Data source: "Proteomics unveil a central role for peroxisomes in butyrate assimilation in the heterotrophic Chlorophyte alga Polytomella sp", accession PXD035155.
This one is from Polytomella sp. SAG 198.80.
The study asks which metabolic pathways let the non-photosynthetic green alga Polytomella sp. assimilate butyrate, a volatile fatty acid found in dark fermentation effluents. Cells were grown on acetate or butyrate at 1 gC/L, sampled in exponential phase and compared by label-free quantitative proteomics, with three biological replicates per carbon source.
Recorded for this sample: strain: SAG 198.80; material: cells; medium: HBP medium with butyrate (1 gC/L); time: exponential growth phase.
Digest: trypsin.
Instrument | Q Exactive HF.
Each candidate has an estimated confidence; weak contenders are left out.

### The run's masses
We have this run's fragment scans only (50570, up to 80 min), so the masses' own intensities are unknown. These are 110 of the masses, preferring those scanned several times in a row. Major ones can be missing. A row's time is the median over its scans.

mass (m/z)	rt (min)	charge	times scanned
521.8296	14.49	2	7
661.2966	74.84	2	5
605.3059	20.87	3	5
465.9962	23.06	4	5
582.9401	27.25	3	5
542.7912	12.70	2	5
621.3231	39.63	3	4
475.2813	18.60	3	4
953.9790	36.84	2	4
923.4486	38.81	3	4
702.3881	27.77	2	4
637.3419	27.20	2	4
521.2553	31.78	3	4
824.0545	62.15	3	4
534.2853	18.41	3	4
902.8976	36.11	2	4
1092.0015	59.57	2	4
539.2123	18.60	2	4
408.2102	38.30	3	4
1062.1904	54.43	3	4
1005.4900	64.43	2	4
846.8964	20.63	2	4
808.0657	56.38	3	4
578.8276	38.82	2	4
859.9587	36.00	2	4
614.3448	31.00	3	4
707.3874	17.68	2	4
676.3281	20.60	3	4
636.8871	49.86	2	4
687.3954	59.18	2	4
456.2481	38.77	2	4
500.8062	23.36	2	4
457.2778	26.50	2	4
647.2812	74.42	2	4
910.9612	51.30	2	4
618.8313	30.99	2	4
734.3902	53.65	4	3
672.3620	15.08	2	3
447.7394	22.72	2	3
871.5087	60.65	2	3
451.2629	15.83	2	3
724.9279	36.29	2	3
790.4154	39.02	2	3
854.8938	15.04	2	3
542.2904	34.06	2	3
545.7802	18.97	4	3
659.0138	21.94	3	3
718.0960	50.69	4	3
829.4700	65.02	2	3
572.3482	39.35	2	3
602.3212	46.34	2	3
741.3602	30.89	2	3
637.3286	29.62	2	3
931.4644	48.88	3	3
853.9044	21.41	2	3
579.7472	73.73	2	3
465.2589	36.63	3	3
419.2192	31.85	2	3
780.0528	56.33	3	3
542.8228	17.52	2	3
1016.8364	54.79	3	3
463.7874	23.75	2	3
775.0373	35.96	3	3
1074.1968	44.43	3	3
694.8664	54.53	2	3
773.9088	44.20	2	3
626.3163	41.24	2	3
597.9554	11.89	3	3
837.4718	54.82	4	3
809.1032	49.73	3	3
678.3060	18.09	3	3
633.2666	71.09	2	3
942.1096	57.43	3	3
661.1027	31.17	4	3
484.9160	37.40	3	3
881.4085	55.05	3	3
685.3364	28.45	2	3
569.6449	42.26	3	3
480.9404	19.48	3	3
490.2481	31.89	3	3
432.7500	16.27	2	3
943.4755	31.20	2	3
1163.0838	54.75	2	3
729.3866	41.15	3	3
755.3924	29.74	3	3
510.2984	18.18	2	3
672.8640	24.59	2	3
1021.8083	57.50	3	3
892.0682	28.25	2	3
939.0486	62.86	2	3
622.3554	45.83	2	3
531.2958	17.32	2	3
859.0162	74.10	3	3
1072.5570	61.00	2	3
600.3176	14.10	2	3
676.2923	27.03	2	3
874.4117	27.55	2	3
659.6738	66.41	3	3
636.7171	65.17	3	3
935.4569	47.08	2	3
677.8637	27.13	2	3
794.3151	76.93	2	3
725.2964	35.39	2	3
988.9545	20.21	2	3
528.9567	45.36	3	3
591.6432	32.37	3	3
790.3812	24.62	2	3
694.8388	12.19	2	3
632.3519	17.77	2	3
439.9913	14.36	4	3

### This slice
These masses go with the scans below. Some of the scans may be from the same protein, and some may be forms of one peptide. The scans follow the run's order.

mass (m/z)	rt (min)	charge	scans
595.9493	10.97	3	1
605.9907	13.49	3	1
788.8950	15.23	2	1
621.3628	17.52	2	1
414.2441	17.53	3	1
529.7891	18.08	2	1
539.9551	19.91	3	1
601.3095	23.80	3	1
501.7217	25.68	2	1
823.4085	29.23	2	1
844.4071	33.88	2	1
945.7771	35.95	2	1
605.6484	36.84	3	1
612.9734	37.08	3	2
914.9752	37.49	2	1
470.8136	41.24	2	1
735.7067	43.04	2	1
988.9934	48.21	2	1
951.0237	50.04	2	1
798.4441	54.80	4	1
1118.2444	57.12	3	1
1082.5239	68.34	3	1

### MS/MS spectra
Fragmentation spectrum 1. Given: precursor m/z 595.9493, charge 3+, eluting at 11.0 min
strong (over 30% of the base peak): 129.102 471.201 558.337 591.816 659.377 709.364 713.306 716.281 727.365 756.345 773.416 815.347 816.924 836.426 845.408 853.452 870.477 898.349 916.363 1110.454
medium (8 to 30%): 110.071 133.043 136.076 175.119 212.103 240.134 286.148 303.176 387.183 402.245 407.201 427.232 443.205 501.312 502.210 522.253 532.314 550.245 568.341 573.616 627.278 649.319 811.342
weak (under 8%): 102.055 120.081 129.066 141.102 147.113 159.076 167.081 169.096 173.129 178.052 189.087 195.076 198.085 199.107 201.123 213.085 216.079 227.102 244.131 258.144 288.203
Matches:
#1 SM(+15.99)VHPSTC(+57.02)PNTGVVQR: 0.99
Protein: Mitochondrial processing peptidase (PPAR00522_LOCUS13344, A0A7S0YIH8, Polytomella parva)
Peaks accounted for: 558.337 [y5], 659.377 [y6], 853.452 [y8-NH3], 773.416 [y7], 870.477 [y8], 916.363 [b8], 898.349 [b8-H2O], 471.201 [b4], 402.245 [y3], 649.319 [y12-H2O^2], 175.119 [y1], 427.232 [y8-NH3^2], 407.201 [b4-CH4SO], 501.312 [y4], 303.176 [y2], 550.245 [b5-H2O], 443.205 [a4], 110.071 [H immonium], 212.103 [int(PN)], 133.043 [C(cam) immonium], 240.134 [int(TGV-H2O)], 286.148 [y2-NH3], 258.144 [int(TGV)], 227.102 [b4-H2O^2], 189.087 [int(ST)], 159.076 [int(TG)]

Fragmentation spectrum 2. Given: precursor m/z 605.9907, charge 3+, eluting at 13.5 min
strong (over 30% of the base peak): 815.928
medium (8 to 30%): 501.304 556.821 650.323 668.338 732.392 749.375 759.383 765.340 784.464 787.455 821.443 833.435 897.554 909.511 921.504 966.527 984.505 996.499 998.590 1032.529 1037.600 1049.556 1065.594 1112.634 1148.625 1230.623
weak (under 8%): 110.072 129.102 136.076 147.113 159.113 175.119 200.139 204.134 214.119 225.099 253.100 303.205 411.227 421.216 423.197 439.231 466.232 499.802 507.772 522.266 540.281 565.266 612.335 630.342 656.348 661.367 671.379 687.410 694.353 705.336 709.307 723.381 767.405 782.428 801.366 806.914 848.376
Matches:
#1 HSTLTQVQYKEPSLGK: 0.99
Protein: Uncharacterized protein (PPAR00522_LOCUS17385, A0A7S0VIV4, Polytomella parva)
Peaks accounted for: 501.304 [y5], 921.504 [y8], 650.323 [b6-H2O], 668.338 [b6], 1049.556 [y9], 1032.529 [y9-NH3], 1148.625 [y10], 522.266 [b5-H2O], 612.335 [y6-H2O], 159.113 [y3^2], 129.102 [y1-H2O], 630.342 [y6], 110.072 [H immonium], 806.914 [b14^2], 767.405 [b7], 147.113 [y1], 540.281 [b5], 225.099 [b2], 136.076 [Y immonium], 204.134 [y2], 421.216 [b4-H2O], 439.231 [b4]

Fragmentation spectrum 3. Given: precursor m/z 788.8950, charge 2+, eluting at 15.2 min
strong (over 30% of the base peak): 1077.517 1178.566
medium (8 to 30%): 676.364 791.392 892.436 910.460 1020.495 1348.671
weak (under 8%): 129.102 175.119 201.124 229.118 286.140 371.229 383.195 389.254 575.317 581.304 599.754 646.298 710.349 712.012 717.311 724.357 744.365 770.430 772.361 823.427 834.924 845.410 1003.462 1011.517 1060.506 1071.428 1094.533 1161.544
Matches:
#1 VEGITGQTDTGETLR: 0.99
Protein: poly(A)-specific ribonuclease (PPAR00522_LOCUS17299, A0A7S0YMY9, Polytomella parva)
Peaks accounted for: 1178.566 [y11], 1077.517 [y10], 892.436 [y8], 1348.671 [y13], 676.364 [y6], 1020.495 [y9], 791.392 [y7], 286.140 [b3], 1161.544 [y11-NH3], 1003.462 [y9-NH3], 229.118 [b2], 575.317 [y5], 201.124 [a2], 175.119 [y1], 389.254 [y3]

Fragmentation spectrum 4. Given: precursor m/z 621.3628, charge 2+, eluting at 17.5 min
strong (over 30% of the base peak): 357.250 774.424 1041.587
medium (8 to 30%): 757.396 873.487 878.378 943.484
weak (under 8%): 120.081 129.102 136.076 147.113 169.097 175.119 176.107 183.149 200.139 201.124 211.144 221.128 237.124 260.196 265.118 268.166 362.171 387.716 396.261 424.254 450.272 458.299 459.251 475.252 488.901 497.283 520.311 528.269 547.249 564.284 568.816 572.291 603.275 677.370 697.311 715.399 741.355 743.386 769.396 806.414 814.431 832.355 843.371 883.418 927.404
Matches:
#1 AKPAVPLGANFR via the M+1 peak: 0.98
Protein: glucose-1-phosphate adenylyltransferase (PPAR00522_LOCUS19356, A0A7S0VIV1, Polytomella parva)
Peaks accounted for: 774.424 [y7], 1041.587 [y10], 873.487 [y8], 757.396 [y7-NH3], 169.097 [int(PA)], 564.284 [y5], 268.166 [int(PAV)], 175.119 [y1], 183.149 [int(PL-CO)], 211.144 [int(PL)], 677.370 [y6], 120.081 [F immonium], 387.716 [y7^2], 450.272 [b5-NH3], 396.261 [int(KPAV)], 200.139 [b2]

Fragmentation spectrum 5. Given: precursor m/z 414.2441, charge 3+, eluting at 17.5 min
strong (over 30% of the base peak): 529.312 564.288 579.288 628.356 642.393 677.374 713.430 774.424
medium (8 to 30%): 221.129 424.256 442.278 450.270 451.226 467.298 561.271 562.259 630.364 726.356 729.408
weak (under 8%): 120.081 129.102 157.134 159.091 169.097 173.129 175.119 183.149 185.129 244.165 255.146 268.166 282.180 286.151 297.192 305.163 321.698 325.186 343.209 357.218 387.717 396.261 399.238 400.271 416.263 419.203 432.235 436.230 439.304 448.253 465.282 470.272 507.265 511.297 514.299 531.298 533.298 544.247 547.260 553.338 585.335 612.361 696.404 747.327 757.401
Matches:
#1 AKPAVPLGANFR: 0.99
Protein: glucose-1-phosphate adenylyltransferase (PPAR00522_LOCUS19356, A0A7S0VIV1, Polytomella parva)
Peaks accounted for: 564.288 [y5], 677.374 [y6], 774.424 [y7], 467.298 [b5], 450.270 [b5-NH3], 175.119 [y1], 268.166 [int(PAV)], 436.230 [y3], 120.081 [F immonium], 387.717 [y7^2], 547.260 [y5-NH3], 507.265 [y4], 396.261 [int(KPAV)], 757.401 [y7-NH3], 305.163 [y2-NH3], 419.203 [y3-NH3], 439.304 [a5], 297.192 [b3]
Further peaks fit a co-eluting peptide: VTWVAPR/2 at m/z 414.74, with 343.209 [y3], 442.278 [y4], 628.356 [y5], 729.408 [y6]

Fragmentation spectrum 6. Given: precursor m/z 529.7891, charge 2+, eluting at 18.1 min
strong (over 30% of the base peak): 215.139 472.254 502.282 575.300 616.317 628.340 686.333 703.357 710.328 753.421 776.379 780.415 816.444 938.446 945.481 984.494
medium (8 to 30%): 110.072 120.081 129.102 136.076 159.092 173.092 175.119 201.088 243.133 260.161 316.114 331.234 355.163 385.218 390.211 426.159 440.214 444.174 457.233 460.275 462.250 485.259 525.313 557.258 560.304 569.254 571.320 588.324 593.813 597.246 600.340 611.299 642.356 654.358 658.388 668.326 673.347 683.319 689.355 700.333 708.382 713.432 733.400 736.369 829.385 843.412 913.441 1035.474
Matches:
#1 LEIQDEAIK: 0.99
Protein: OPA3-like protein (PPAR00522_LOCUS14984, A0A7S0YP67, Polytomella parva)
Peaks accounted for: 816.444 [y7], 945.481 [y8], 686.333 [y6-NH3], 710.328 [b6-H2O], 575.300 [y5], 703.357 [y6], 215.139 [a2], 243.133 [b2], 129.102 [y1-H2O], 316.114 [int(DEA)], 460.275 [y4], 331.234 [y3], 444.174 [int(QDEA)]
Further peaks fit a co-eluting peptide: AEEDGVAC(+57.02)VEHIAGK/3 at m/z 528.92, with 201.088 [b2], 525.313 [y5], 654.358 [y6], 753.421 [y7], 984.494 [y9]

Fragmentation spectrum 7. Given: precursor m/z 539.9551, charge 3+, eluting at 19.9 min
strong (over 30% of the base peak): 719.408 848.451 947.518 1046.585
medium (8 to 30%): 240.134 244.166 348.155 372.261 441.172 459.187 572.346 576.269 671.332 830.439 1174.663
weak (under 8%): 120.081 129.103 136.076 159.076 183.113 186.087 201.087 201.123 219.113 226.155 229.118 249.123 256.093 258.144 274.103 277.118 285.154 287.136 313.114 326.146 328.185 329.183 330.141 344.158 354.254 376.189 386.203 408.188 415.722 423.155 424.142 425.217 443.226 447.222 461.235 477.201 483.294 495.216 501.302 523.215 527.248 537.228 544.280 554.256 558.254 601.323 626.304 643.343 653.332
Matches:
#1 IDGTGQVVEFAEKPK: 0.99
Protein: glucose-1-phosphate adenylyltransferase (PPAR00522_LOCUS19356, A0A7S0VIV1, Polytomella parva)
Peaks accounted for: 947.518 [y8], 848.451 [y7], 1046.585 [y9], 719.408 [y6], 572.346 [y5], 830.439 [y7-H2O], 671.332 [b7], 244.166 [y2], 348.155 [int(EFA)], 372.261 [y3], 501.302 [y4], 447.222 [int(VEFA)], 229.118 [b2], 129.103 [y1-H2O], 477.201 [int(EFAE)], 554.256 [b6-H2O], 201.123 [a2], 186.087 [int(GQ)], 653.332 [b7-H2O], 258.144 [a3], 643.343 [a7], 483.294 [y4-H2O], 226.155 [y2-H2O], 376.189 [int(VEF)], 274.103 [int(DGT)], 287.136 [int(TGQ)], 329.183 [int(AEK)], 285.154 [int(GQV)], 415.722 [y7-H2O^2], 120.081 [F immonium], 344.158 [int(GTGQ)], 249.123 [int(EF-CO)], 256.093 [int(DGT-H2O)], 328.185 [int(VVE)], 201.087 [int(AE)], 277.118 [int(EF)], 219.113 [int(FA)], 386.203 [int(TGQV)], 159.076 [int(GT)]

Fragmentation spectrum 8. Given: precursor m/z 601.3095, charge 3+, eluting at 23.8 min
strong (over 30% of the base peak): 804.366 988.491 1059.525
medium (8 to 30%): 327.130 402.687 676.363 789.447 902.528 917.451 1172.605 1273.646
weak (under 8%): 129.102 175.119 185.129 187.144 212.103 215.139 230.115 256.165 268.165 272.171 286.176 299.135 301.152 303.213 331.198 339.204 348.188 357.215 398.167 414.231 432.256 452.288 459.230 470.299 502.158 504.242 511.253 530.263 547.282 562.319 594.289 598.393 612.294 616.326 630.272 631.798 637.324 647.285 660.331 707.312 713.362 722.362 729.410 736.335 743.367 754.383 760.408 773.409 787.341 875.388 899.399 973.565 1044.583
Matches:
#1 ESGAAITIAALPC(+57.02)DEKR: 0.99
Protein: glucose-1-phosphate adenylyltransferase (PPAR00522_LOCUS19356, A0A7S0VIV1, Polytomella parva)
Peaks accounted for: 804.366 [y6], 1059.525 [y9], 988.491 [y8], 917.451 [y7], 1172.605 [y10], 1273.646 [y11], 327.130 [b4-H2O], 402.687 [y6^2], 707.312 [y5], 398.167 [b5-H2O], 787.341 [y6-NH3], 286.176 [int(AIT)], 357.215 [int(AAIT)], 432.256 [y3], 530.263 [y9^2], 187.144 [int(IT-CO)], 215.139 [int(IT)], 256.165 [int(AAI)], 459.230 [y7^2], 612.294 [b7-H2O], 303.213 [y2], 547.282 [y4], 175.119 [y1], 637.324 [y11^2], 268.165 [int(AIT-H2O)], 502.158 [int(PC(+57.02)DE)], 511.253 [b6-H2O], 185.129 [int(AI)]

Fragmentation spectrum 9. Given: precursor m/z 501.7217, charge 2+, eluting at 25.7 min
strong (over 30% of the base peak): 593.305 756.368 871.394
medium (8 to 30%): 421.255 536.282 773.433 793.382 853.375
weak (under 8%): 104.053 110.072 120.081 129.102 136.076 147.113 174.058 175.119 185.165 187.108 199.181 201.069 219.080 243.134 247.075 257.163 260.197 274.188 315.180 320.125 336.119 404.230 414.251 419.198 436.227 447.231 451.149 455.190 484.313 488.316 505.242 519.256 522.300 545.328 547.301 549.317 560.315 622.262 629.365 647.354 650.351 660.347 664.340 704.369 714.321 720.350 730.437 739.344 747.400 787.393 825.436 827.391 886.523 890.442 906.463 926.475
Matches:
#1 MDYGDFVR: 0.99
Protein: glucose-1-phosphate adenylyltransferase (PPAR00522_LOCUS19356, A0A7S0VIV1, Polytomella parva)
Peaks accounted for: 756.368 [y6], 871.394 [y7], 593.305 [y5], 421.255 [y3], 536.282 [y4], 175.119 [y1], 136.076 [Y immonium], 247.075 [b2], 219.080 [a2], 739.344 [y6-NH3], 104.053 [M immonium], 120.081 [F immonium], 404.230 [y3-NH3], 336.119 [int(DYG)], 519.256 [y4-NH3], 451.149 [int(DYGD)], 320.125 [int(GDF)], 257.163 [y2-NH3], 274.188 [y2]

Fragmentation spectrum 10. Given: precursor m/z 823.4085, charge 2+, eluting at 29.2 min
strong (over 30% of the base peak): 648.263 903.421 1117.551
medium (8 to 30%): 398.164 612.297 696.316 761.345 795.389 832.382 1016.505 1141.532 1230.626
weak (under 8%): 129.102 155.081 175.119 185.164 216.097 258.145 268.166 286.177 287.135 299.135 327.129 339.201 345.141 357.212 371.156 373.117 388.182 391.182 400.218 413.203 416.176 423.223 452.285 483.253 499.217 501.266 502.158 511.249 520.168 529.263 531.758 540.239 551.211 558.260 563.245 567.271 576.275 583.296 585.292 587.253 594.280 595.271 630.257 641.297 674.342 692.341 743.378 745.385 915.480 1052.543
Relative to scan 8, this peptide measures about 156.10 Da lighter. Moved by the same mass: scan 8's y4 to 391.182 (y3 here), y5 to 551.211 (y4 here), y6 to 648.263 (y5 here), y7 to 761.345 (y6 here), y8 to 832.382 (y7 here).
Matches:
#1 ESGAAITIAALPC(+57.02)DEK: 0.99
Protein: glucose-1-phosphate adenylyltransferase (PPAR00522_LOCUS19356, A0A7S0VIV1, Polytomella parva)
Peaks accounted for: 648.263 [y5], 1117.551 [y10], 903.421 [y8], 1016.505 [y9], 832.382 [y7], 761.345 [y6], 1230.626 [y11], 398.164 [b5-H2O], 612.297 [b7-H2O], 327.129 [b4-H2O], 502.158 [int(PC(+57.02)DE)], 630.257 [y5-H2O], 416.176 [b5], 373.117 [int(PC(+57.02)D)], 511.249 [b6-H2O], 501.266 [a6], 357.212 [int(AAIT)], 551.211 [y4], 287.135 [int(SGAA)], 391.182 [y3], 529.263 [b6], 345.141 [b4], 129.102 [y1-H2O], 216.097 [int(SGA)], 286.177 [int(AIT)], 258.145 [y2-H2O], 388.182 [a5], 268.166 [int(AIT-H2O)]

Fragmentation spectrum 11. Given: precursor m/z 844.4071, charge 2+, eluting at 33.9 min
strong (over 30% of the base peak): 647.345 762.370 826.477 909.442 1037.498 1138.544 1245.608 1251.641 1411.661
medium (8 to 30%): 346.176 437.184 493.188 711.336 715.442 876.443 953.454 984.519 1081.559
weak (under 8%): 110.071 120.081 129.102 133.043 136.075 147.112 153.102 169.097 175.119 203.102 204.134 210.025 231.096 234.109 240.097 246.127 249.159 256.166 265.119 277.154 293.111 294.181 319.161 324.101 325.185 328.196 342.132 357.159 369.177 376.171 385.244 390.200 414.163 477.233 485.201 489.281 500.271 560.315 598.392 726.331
Matches:
#1 IYC(+57.02)LTQFN(+0.98)SASLNR: 0.99
Protein: glucose-1-phosphate adenylyltransferase (PPAR00522_LOCUS19356, A0A7S0VIV1, Polytomella parva)
Peaks accounted for: 1138.544 [y10], 909.442 [y8], 647.345 [y6], 1411.661 [y12], 1251.641 [y11], 762.370 [y7], 1037.498 [y9], 437.184 [b3], 249.159 [a2], 136.075 [Y immonium], 175.119 [y1], 560.315 [y5], 277.154 [b2], 489.281 [y4], 133.043 [C(cam) immonium], 324.101 [int(YC(+57.02))], 120.081 [F immonium]

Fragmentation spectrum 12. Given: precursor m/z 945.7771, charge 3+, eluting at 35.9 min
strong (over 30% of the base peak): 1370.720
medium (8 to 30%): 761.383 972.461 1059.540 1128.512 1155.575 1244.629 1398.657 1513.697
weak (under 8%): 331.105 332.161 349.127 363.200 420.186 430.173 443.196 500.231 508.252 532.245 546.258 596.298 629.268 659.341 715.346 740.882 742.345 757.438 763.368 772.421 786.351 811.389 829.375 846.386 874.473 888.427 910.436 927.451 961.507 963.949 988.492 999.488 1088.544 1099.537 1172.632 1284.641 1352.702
Matches:
#1 C(+57.02)TSVVAC(+57.02)LPAYVDNEGHSISQGAVSGR via the M+1 peak: 0.90
Protein: Mitochondrial processing peptidase (PPAR00522_LOCUS13344, A0A7S0YIH8, Polytomella parva)
Peaks accounted for: 972.461 [y19^2], 1398.657 [y14], 1155.575 [y12], 761.383 [y8], 1513.697 [y15], 1284.641 [y13], 961.507 [y10], 874.473 [y9], 963.949 [y19-NH3^2], 331.105 [b3-H2O], 888.427 [y17^2], 430.173 [b4-H2O], 332.161 [int(PAY)], 546.258 [int(PAYVD)]

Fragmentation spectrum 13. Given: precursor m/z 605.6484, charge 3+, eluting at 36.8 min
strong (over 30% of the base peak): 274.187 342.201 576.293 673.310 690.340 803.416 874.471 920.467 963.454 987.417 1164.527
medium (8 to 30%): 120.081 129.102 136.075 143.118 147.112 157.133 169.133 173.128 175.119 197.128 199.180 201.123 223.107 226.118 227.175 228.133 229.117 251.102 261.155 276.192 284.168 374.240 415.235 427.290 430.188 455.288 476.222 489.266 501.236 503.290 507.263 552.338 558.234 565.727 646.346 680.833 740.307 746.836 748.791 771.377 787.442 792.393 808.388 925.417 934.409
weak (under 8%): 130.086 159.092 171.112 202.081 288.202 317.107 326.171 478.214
Matches:
#1 LIDIPVSNC(+57.02)LNSDINK: 0.99
Protein: glucose-1-phosphate adenylyltransferase (PPAR00522_LOCUS19356, A0A7S0VIV1, Polytomella parva)
Peaks accounted for: 690.340 [y6], 1164.527 [y10], 803.416 [y7], 342.201 [b3], 963.454 [y8], 576.293 [y5], 673.310 [y6-NH3], 199.180 [a2], 129.102 [y1-H2O], 261.155 [y2], 201.123 [int(ID-CO)], 427.290 [a4], 169.133 [int(PV-CO)], 558.234 [int(PVSNC(+57.02))], 227.175 [b2], 147.112 [y1], 489.266 [y4], 552.338 [b5], 680.833 [y12^2], 228.133 [int(LN)], 197.128 [int(PV)], 455.288 [b4], 229.117 [int(ID)], 374.240 [y3], 326.171 [int(DIP)], 202.081 [int(SN)], 317.107 [int(NSD)], 130.086 [y1-NH3]

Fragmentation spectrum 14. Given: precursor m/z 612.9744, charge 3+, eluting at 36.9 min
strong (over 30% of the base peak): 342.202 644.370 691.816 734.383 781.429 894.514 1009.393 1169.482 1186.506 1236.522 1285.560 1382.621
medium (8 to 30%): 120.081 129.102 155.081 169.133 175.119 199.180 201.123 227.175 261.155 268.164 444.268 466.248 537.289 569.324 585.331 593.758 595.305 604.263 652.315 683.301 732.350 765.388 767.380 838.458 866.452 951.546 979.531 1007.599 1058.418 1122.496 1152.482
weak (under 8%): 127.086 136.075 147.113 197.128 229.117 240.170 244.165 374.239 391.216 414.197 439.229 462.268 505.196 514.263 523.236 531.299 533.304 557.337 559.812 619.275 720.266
Compared with scan 13, the neutral mass is about 21.98 Da heavier. Recurring here: scan 13's b2, b3, y1, y2 and y3. Shifted by that mass, divided by the ion's charge: that scan's y10 to 1186.506, y12^2 to 691.816.
Matches:
#1 LIDIPVSNC(+57.02)LNSDINK and a sodium ion in place of a proton (+21.982 Da), position not fixed by the fragments: 0.90
Protein: glucose-1-phosphate adenylyltransferase (PPAR00522_LOCUS19356, A0A7S0VIV1, Polytomella parva)
Peaks accounted for: 1186.506 [y10], 691.816 [y12^2], 1382.621 [y12], 1169.482 [y10-NH3], 342.202 [b3], 199.180 [a2], 683.301 [y12-NH3^2], 129.102 [y1-H2O], 261.155 [y2], 593.758 [y10^2], 227.175 [b2], 374.239 [y3], 147.113 [y1]

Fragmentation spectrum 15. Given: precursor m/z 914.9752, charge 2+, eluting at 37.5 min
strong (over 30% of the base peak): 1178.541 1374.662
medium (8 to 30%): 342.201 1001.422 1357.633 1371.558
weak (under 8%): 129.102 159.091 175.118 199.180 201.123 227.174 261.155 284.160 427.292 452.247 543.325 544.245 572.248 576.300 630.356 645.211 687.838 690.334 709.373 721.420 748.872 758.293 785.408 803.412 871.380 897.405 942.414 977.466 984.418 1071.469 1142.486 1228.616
Compared with scan 13, this peptide measures about 14.01 Da heavier. Recurring here: scan 13's b2, b3, y2, y5 and y6. Shifted by that mass, divided by the ion's charge: that scan's y8 to 977.466, y10 to 1178.541, y12^2 to 687.838.
Matches:
#1 LIDIPVSNC(+71.04)LNSDINK: 0.75
#2 anything else: 0.25
Protein: glucose-1-phosphate adenylyltransferase (PPAR00522_LOCUS19356, A0A7S0VIV1, Polytomella parva), if the peptide is right
Peaks accounted for: 1374.662 [y12], 1178.541 [y10], 342.201 [b3], 1357.633 [y12-NH3], 785.408 [y7-H2O], 977.466 [y8], 199.180 [a2], 690.334 [y6], 687.838 [y12^2], 227.174 [b2], 572.248 [int(PVSNC(+71.04))], 576.300 [y5], 284.160 [int(PVS)], 261.155 [y2], 129.102 [y1-H2O]

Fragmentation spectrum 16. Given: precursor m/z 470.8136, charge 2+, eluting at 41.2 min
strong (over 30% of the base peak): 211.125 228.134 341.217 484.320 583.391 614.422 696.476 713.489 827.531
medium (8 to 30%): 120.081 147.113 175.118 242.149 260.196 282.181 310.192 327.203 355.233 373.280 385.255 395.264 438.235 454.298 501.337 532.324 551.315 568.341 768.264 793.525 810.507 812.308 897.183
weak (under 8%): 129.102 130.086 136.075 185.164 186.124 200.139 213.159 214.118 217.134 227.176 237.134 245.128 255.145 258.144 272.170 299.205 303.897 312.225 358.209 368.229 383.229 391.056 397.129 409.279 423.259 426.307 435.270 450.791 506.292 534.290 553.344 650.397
Matches:
#1 LNVLQIIK: 0.99
Protein: Signal recognition particle subunit SRP68 (PPAR00522_LOCUS10380, A0A7S0V0H2, Polytomella parva)
Peaks accounted for: 827.531 [y7], 713.489 [y6], 614.422 [y5], 341.217 [int(VLQ)], 228.134 [b2], 501.337 [y4], 355.233 [int(LQI)], 373.280 [y3], 454.298 [int(VLQI)], 242.149 [int(LQ)], 810.507 [y7-NH3], 260.196 [y2], 568.341 [b5], 327.203 [b3], 551.315 [b5-NH3], 147.113 [y1], 129.102 [y1-H2O], 214.118 [int(NV)], 200.139 [a2], 213.159 [int(VL)], 130.086 [y1-NH3], 185.164 [int(VL-CO)], 299.205 [a3], 186.124 [int(NV-CO)], 423.259 [b4-NH3], 227.176 [int(II)]

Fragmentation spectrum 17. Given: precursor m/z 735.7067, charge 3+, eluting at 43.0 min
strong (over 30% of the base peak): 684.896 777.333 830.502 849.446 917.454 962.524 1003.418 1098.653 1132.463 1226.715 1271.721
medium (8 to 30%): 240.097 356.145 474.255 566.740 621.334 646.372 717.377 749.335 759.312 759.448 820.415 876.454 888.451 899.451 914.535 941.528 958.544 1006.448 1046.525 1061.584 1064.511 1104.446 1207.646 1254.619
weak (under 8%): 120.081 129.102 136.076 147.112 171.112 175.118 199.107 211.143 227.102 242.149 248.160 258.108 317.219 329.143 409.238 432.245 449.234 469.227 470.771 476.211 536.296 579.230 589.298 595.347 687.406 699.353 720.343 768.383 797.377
Matches:
#1 C(+57.02)FRDPTPEELQALTLDGIK via the M+2 peak: 0.99
Protein: Mitochondrial processing peptidase (PPAR00522_LOCUS13344, A0A7S0YIH8, Polytomella parva)
Peaks accounted for: 1132.463 [b9], 777.333 [b6], 830.502 [y8], 1003.418 [b8], 958.544 [y9], 646.372 [y6], 941.528 [y9-NH3], 749.335 [a6], 759.448 [y7], 759.312 [b6-H2O], 356.145 [int(PEE)], 566.740 [b9^2], 317.219 [y3], 579.230 [b4], 120.081 [F immonium], 469.227 [int(PEEL)], 432.245 [y4], 147.112 [y1], 129.102 [y1-H2O], 470.771 [y9-H2O^2]

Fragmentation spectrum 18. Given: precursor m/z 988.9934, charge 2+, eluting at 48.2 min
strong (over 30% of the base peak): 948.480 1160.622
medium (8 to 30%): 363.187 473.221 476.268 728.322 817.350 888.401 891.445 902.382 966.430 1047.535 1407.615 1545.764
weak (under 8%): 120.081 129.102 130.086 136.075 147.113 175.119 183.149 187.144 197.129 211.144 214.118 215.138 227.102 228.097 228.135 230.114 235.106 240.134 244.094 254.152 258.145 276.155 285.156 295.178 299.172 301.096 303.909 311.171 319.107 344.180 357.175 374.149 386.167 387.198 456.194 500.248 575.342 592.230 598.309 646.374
Matches:
#1 GC(+57.02)TIGDNVLVGMNAVISEK: 0.99
Protein: Uncharacterized protein (PPAR00522_LOCUS17385, A0A7S0VIV4, Polytomella parva)
Peaks accounted for: 948.480 [y9], 1160.622 [y11], 1047.535 [y10], 476.268 [y4], 891.445 [y8], 817.350 [b8], 363.187 [y3], 646.374 [y6], 386.167 [int(GDNV)], 374.149 [int(GMNA)], 301.096 [b3-H2O], 575.342 [y5], 319.107 [b3], 129.102 [y1-H2O], 285.156 [int(NAV)], 214.118 [int(NV)], 258.145 [y2-H2O], 276.155 [y2], 147.113 [y1], 197.129 [int(TI-H2O)], 215.138 [int(TI)], 187.144 [int(TI-CO)], 130.086 [y1-NH3]

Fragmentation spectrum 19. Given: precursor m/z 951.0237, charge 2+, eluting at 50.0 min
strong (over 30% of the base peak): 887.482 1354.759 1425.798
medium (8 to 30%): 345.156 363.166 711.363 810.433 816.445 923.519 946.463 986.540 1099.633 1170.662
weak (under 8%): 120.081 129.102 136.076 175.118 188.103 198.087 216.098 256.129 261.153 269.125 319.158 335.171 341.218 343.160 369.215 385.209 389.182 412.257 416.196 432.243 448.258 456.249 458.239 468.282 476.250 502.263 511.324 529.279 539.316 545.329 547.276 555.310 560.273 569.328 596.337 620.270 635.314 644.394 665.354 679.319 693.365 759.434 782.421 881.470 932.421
Matches:
#1 NTFIAPSALVAGDVIIGDK: 0.99
Protein: Uncharacterized protein (PPAR00522_LOCUS17385, A0A7S0VIV4, Polytomella parva)
Peaks accounted for: 1354.759 [y14], 1425.798 [y15], 887.482 [y9], 986.540 [y10], 816.445 [y8], 363.166 [b3], 1170.662 [y12], 1099.633 [y11], 345.156 [b3-H2O], 432.243 [y4], 476.250 [b4], 120.081 [F immonium], 644.394 [y6], 216.098 [b2], 539.316 [int(PSALVA)], 468.282 [int(PSALV)], 369.215 [int(IAPS)], 545.329 [y5], 335.171 [a3], 759.434 [y7], 319.158 [y3], 256.129 [int(APS)], 529.279 [b5-H2O], 343.160 [int(VAGD)], 385.209 [int(GDVI)], 198.087 [b2-H2O], 341.218 [int(LVAG)], 458.239 [b4-H2O], 188.103 [a2], 448.258 [a4], 129.102 [y1-H2O]

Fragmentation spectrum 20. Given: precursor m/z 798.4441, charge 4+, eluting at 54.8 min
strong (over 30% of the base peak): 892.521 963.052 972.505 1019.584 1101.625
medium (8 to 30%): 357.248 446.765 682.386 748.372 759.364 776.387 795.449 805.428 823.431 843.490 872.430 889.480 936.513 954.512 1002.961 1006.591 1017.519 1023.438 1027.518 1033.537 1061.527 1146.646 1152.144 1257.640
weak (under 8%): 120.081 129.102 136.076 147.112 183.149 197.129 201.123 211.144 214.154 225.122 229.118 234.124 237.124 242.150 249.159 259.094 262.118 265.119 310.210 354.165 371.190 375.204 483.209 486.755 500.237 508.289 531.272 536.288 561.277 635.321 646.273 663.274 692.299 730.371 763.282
Matches:
#1 QLEEYLLTYLGTVRPQPSPLPITSHPLK: 0.90
Protein: Mitochondrial processing peptidase (PPAR00522_LOCUS13344, A0A7S0YIH8, Polytomella parva)
Peaks accounted for: 892.521 [y8], 963.052 [y18^2], 1019.584 [y19^2], 972.505 [b8-H2O], 843.490 [y23^3], 776.387 [b6], 446.765 [y8^2], 759.364 [b6-NH3], 357.248 [y3], 872.430 [b7-NH3], 682.386 [y6], 136.076 [Y immonium], 646.273 [b5-NH3], 483.209 [b4-NH3], 183.149 [int(PL-CO)], 211.144 [int(PL)], 214.154 [a2], 500.237 [b4], 201.123 [int(TV)], 259.094 [int(EE)], 371.190 [b3], 237.124 [int(TY-CO)], 129.102 [y1-H2O], 354.165 [b3-NH3], 225.122 [b2-NH3], 242.150 [b2], 265.119 [int(TY)], 147.112 [y1]

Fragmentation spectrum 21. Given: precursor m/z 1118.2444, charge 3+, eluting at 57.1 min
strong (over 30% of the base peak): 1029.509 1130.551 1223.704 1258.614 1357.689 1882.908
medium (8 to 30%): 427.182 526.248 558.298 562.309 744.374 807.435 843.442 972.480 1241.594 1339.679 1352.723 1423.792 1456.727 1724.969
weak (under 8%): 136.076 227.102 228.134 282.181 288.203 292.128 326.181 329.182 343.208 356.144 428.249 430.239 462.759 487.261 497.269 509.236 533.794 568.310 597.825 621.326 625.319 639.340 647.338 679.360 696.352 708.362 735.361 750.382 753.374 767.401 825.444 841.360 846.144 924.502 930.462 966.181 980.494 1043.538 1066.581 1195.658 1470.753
Matches:
#1 VTVQPNSVVAAGAYLPEEAVVQTGEVWAGSPAR: 0.99
Protein: Uncharacterized protein (PPAR00522_LOCUS17385, A0A7S0VIV4, Polytomella parva)
Peaks accounted for: 1357.689 [b14], 1882.908 [y18], 1258.614 [y12], 1029.509 [y10], 1130.551 [y11], 1456.727 [y14], 744.374 [y7], 1241.594 [y12-NH3], 843.442 [y8], 972.480 [y9], 427.182 [int(PEEA)], 558.298 [y6], 526.248 [int(PEEAV)], 807.435 [b8-H2O], 1339.679 [b14-H2O], 487.261 [y5], 356.144 [int(PEE)], 825.444 [b8], 497.269 [int(PNSVV)], 343.208 [y3], 924.502 [b9], 1066.581 [b11], 639.340 [b6], 625.319 [int(PEEAVV)], 430.239 [y4], 227.102 [int(PE)], 708.362 [b7-H2O], 568.310 [int(PNSVVA)], 428.249 [b4], 621.326 [b6-H2O], 326.181 [y3-NH3], 136.076 [Y immonium], 292.128 [int(GAY)], 228.134 [int(VQ)], 282.181 [b3-H2O], 329.182 [int(TVQ)]

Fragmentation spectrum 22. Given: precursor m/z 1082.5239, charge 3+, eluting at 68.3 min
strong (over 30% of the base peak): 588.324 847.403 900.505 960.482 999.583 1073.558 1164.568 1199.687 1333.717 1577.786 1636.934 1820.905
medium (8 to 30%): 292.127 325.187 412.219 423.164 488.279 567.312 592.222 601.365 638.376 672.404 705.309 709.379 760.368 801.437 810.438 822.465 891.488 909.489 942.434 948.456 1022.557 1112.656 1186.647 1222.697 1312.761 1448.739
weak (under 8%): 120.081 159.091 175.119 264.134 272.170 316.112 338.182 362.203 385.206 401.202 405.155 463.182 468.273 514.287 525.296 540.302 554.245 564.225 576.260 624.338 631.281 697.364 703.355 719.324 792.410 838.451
Matches:
#1 QYMWLFDEALQSGVEDFLILSGDHLYR: 0.99
Protein: glucose-1-phosphate adenylyltransferase (PPAR00522_LOCUS19356, A0A7S0VIV1, Polytomella parva)
Peaks accounted for: 960.482 [y8], 1073.558 [y9], 1820.905 [y16], 847.403 [y7], 1333.717 [y11], 588.324 [y4], 1577.786 [y13], 1186.647 [y10], 1448.739 [y12], 760.368 [y6], 592.222 [b4-NH3], 705.309 [b5-NH3], 423.164 [b3], 292.127 [b2], 703.355 [y5], 405.155 [b3-H2O], 264.134 [a2], 175.119 [y1], 463.182 [int(FDEA)], 159.091 [W immonium], 316.112 [int(DEA)], 338.182 [y2], 120.081 [F immonium]

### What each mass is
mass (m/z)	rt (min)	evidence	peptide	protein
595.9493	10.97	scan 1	SM(+15.99)VHPSTC(+57.02)PNTGVVQR	Mitochondrial processing peptidase (A0A7S0YIH8)
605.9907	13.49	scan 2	HSTLTQVQYKEPSLGK	Uncharacterized protein (A0A7S0VIV4)
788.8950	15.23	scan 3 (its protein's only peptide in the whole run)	VEGITGQTDTGETLR	poly(A)-specific ribonuclease (A0A7S0YMY9) (rests on one peptide)
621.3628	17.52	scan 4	AKPAVPLGANFR via the M+1 peak	glucose-1-phosphate adenylyltransferase (A0A7S0VIV1)
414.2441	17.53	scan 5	AKPAVPLGANFR	glucose-1-phosphate adenylyltransferase (A0A7S0VIV1)
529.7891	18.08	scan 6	LEIQDEAIK	OPA3-like protein (A0A7S0YP67)
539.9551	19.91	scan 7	IDGTGQVVEFAEKPK	glucose-1-phosphate adenylyltransferase (A0A7S0VIV1)
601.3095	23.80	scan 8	ESGAAITIAALPC(+57.02)DEKR	glucose-1-phosphate adenylyltransferase (A0A7S0VIV1)
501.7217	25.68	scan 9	MDYGDFVR	glucose-1-phosphate adenylyltransferase (A0A7S0VIV1)
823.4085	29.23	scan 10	ESGAAITIAALPC(+57.02)DEK	glucose-1-phosphate adenylyltransferase (A0A7S0VIV1)
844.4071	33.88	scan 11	IYC(+57.02)LTQFN(+0.98)SASLNR	glucose-1-phosphate adenylyltransferase (A0A7S0VIV1)
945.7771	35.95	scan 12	C(+57.02)TSVVAC(+57.02)LPAYVDNEGHSISQGAVSGR via the M+1 peak	Mitochondrial processing peptidase (A0A7S0YIH8)
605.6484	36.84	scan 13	LIDIPVSNC(+57.02)LNSDINK	glucose-1-phosphate adenylyltransferase (A0A7S0VIV1)
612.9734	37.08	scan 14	LIDIPVSNC(+57.02)LNSDINK with a sodium ion in place of a proton (+21.982 Da); the site is not settled	glucose-1-phosphate adenylyltransferase (A0A7S0VIV1)
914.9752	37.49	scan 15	LIDIPVSNC(+71.04)LNSDINK (uncertain)	glucose-1-phosphate adenylyltransferase (A0A7S0VIV1), if the peptide is right
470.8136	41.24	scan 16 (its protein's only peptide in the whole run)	LNVLQIIK	Signal recognition particle subunit SRP68 (A0A7S0V0H2) (rests on one peptide)
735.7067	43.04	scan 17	C(+57.02)FRDPTPEELQALTLDGIK via the M+2 peak	Mitochondrial processing peptidase (A0A7S0YIH8)
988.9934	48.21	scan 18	GC(+57.02)TIGDNVLVGMNAVISEK	Uncharacterized protein (A0A7S0VIV4)
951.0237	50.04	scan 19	NTFIAPSALVAGDVIIGDK	Uncharacterized protein (A0A7S0VIV4)
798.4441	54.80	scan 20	QLEEYLLTYLGTVRPQPSPLPITSHPLK	Mitochondrial processing peptidase (A0A7S0YIH8)
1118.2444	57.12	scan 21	VTVQPNSVVAAGAYLPEEAVVQTGEVWAGSPAR	Uncharacterized protein (A0A7S0VIV4)
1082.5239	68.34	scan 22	QYMWLFDEALQSGVEDFLILSGDHLYR	glucose-1-phosphate adenylyltransferase (A0A7S0VIV1)

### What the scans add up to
- Scans 1, 12, 17 and 20: 4 peptides of Mitochondrial processing peptidase (PPAR00522_LOCUS13344, A0A7S0YIH8, Polytomella parva). These scans cover residues 663-689, 788-803, 959-977 and 1001-1028 of its 1301 residues.
- Scans 2, 18, 19 and 21: 4 peptides of Uncharacterized protein (PPAR00522_LOCUS17385, A0A7S0VIV4, Polytomella parva). These scans cover residues 43-77 and 133-184 of its 227 residues.
- Scans 4, 5, 7, 8, 9, 10, 11, 13, 14 and 22: 8 peptides of glucose-1-phosphate adenylyltransferase (PPAR00522_LOCUS19356, A0A7S0VIV1, Polytomella parva). These scans cover residues 100-141, 188-222, 226-242 and 251-265 of its 268 residues. Scan 15 may belong here too.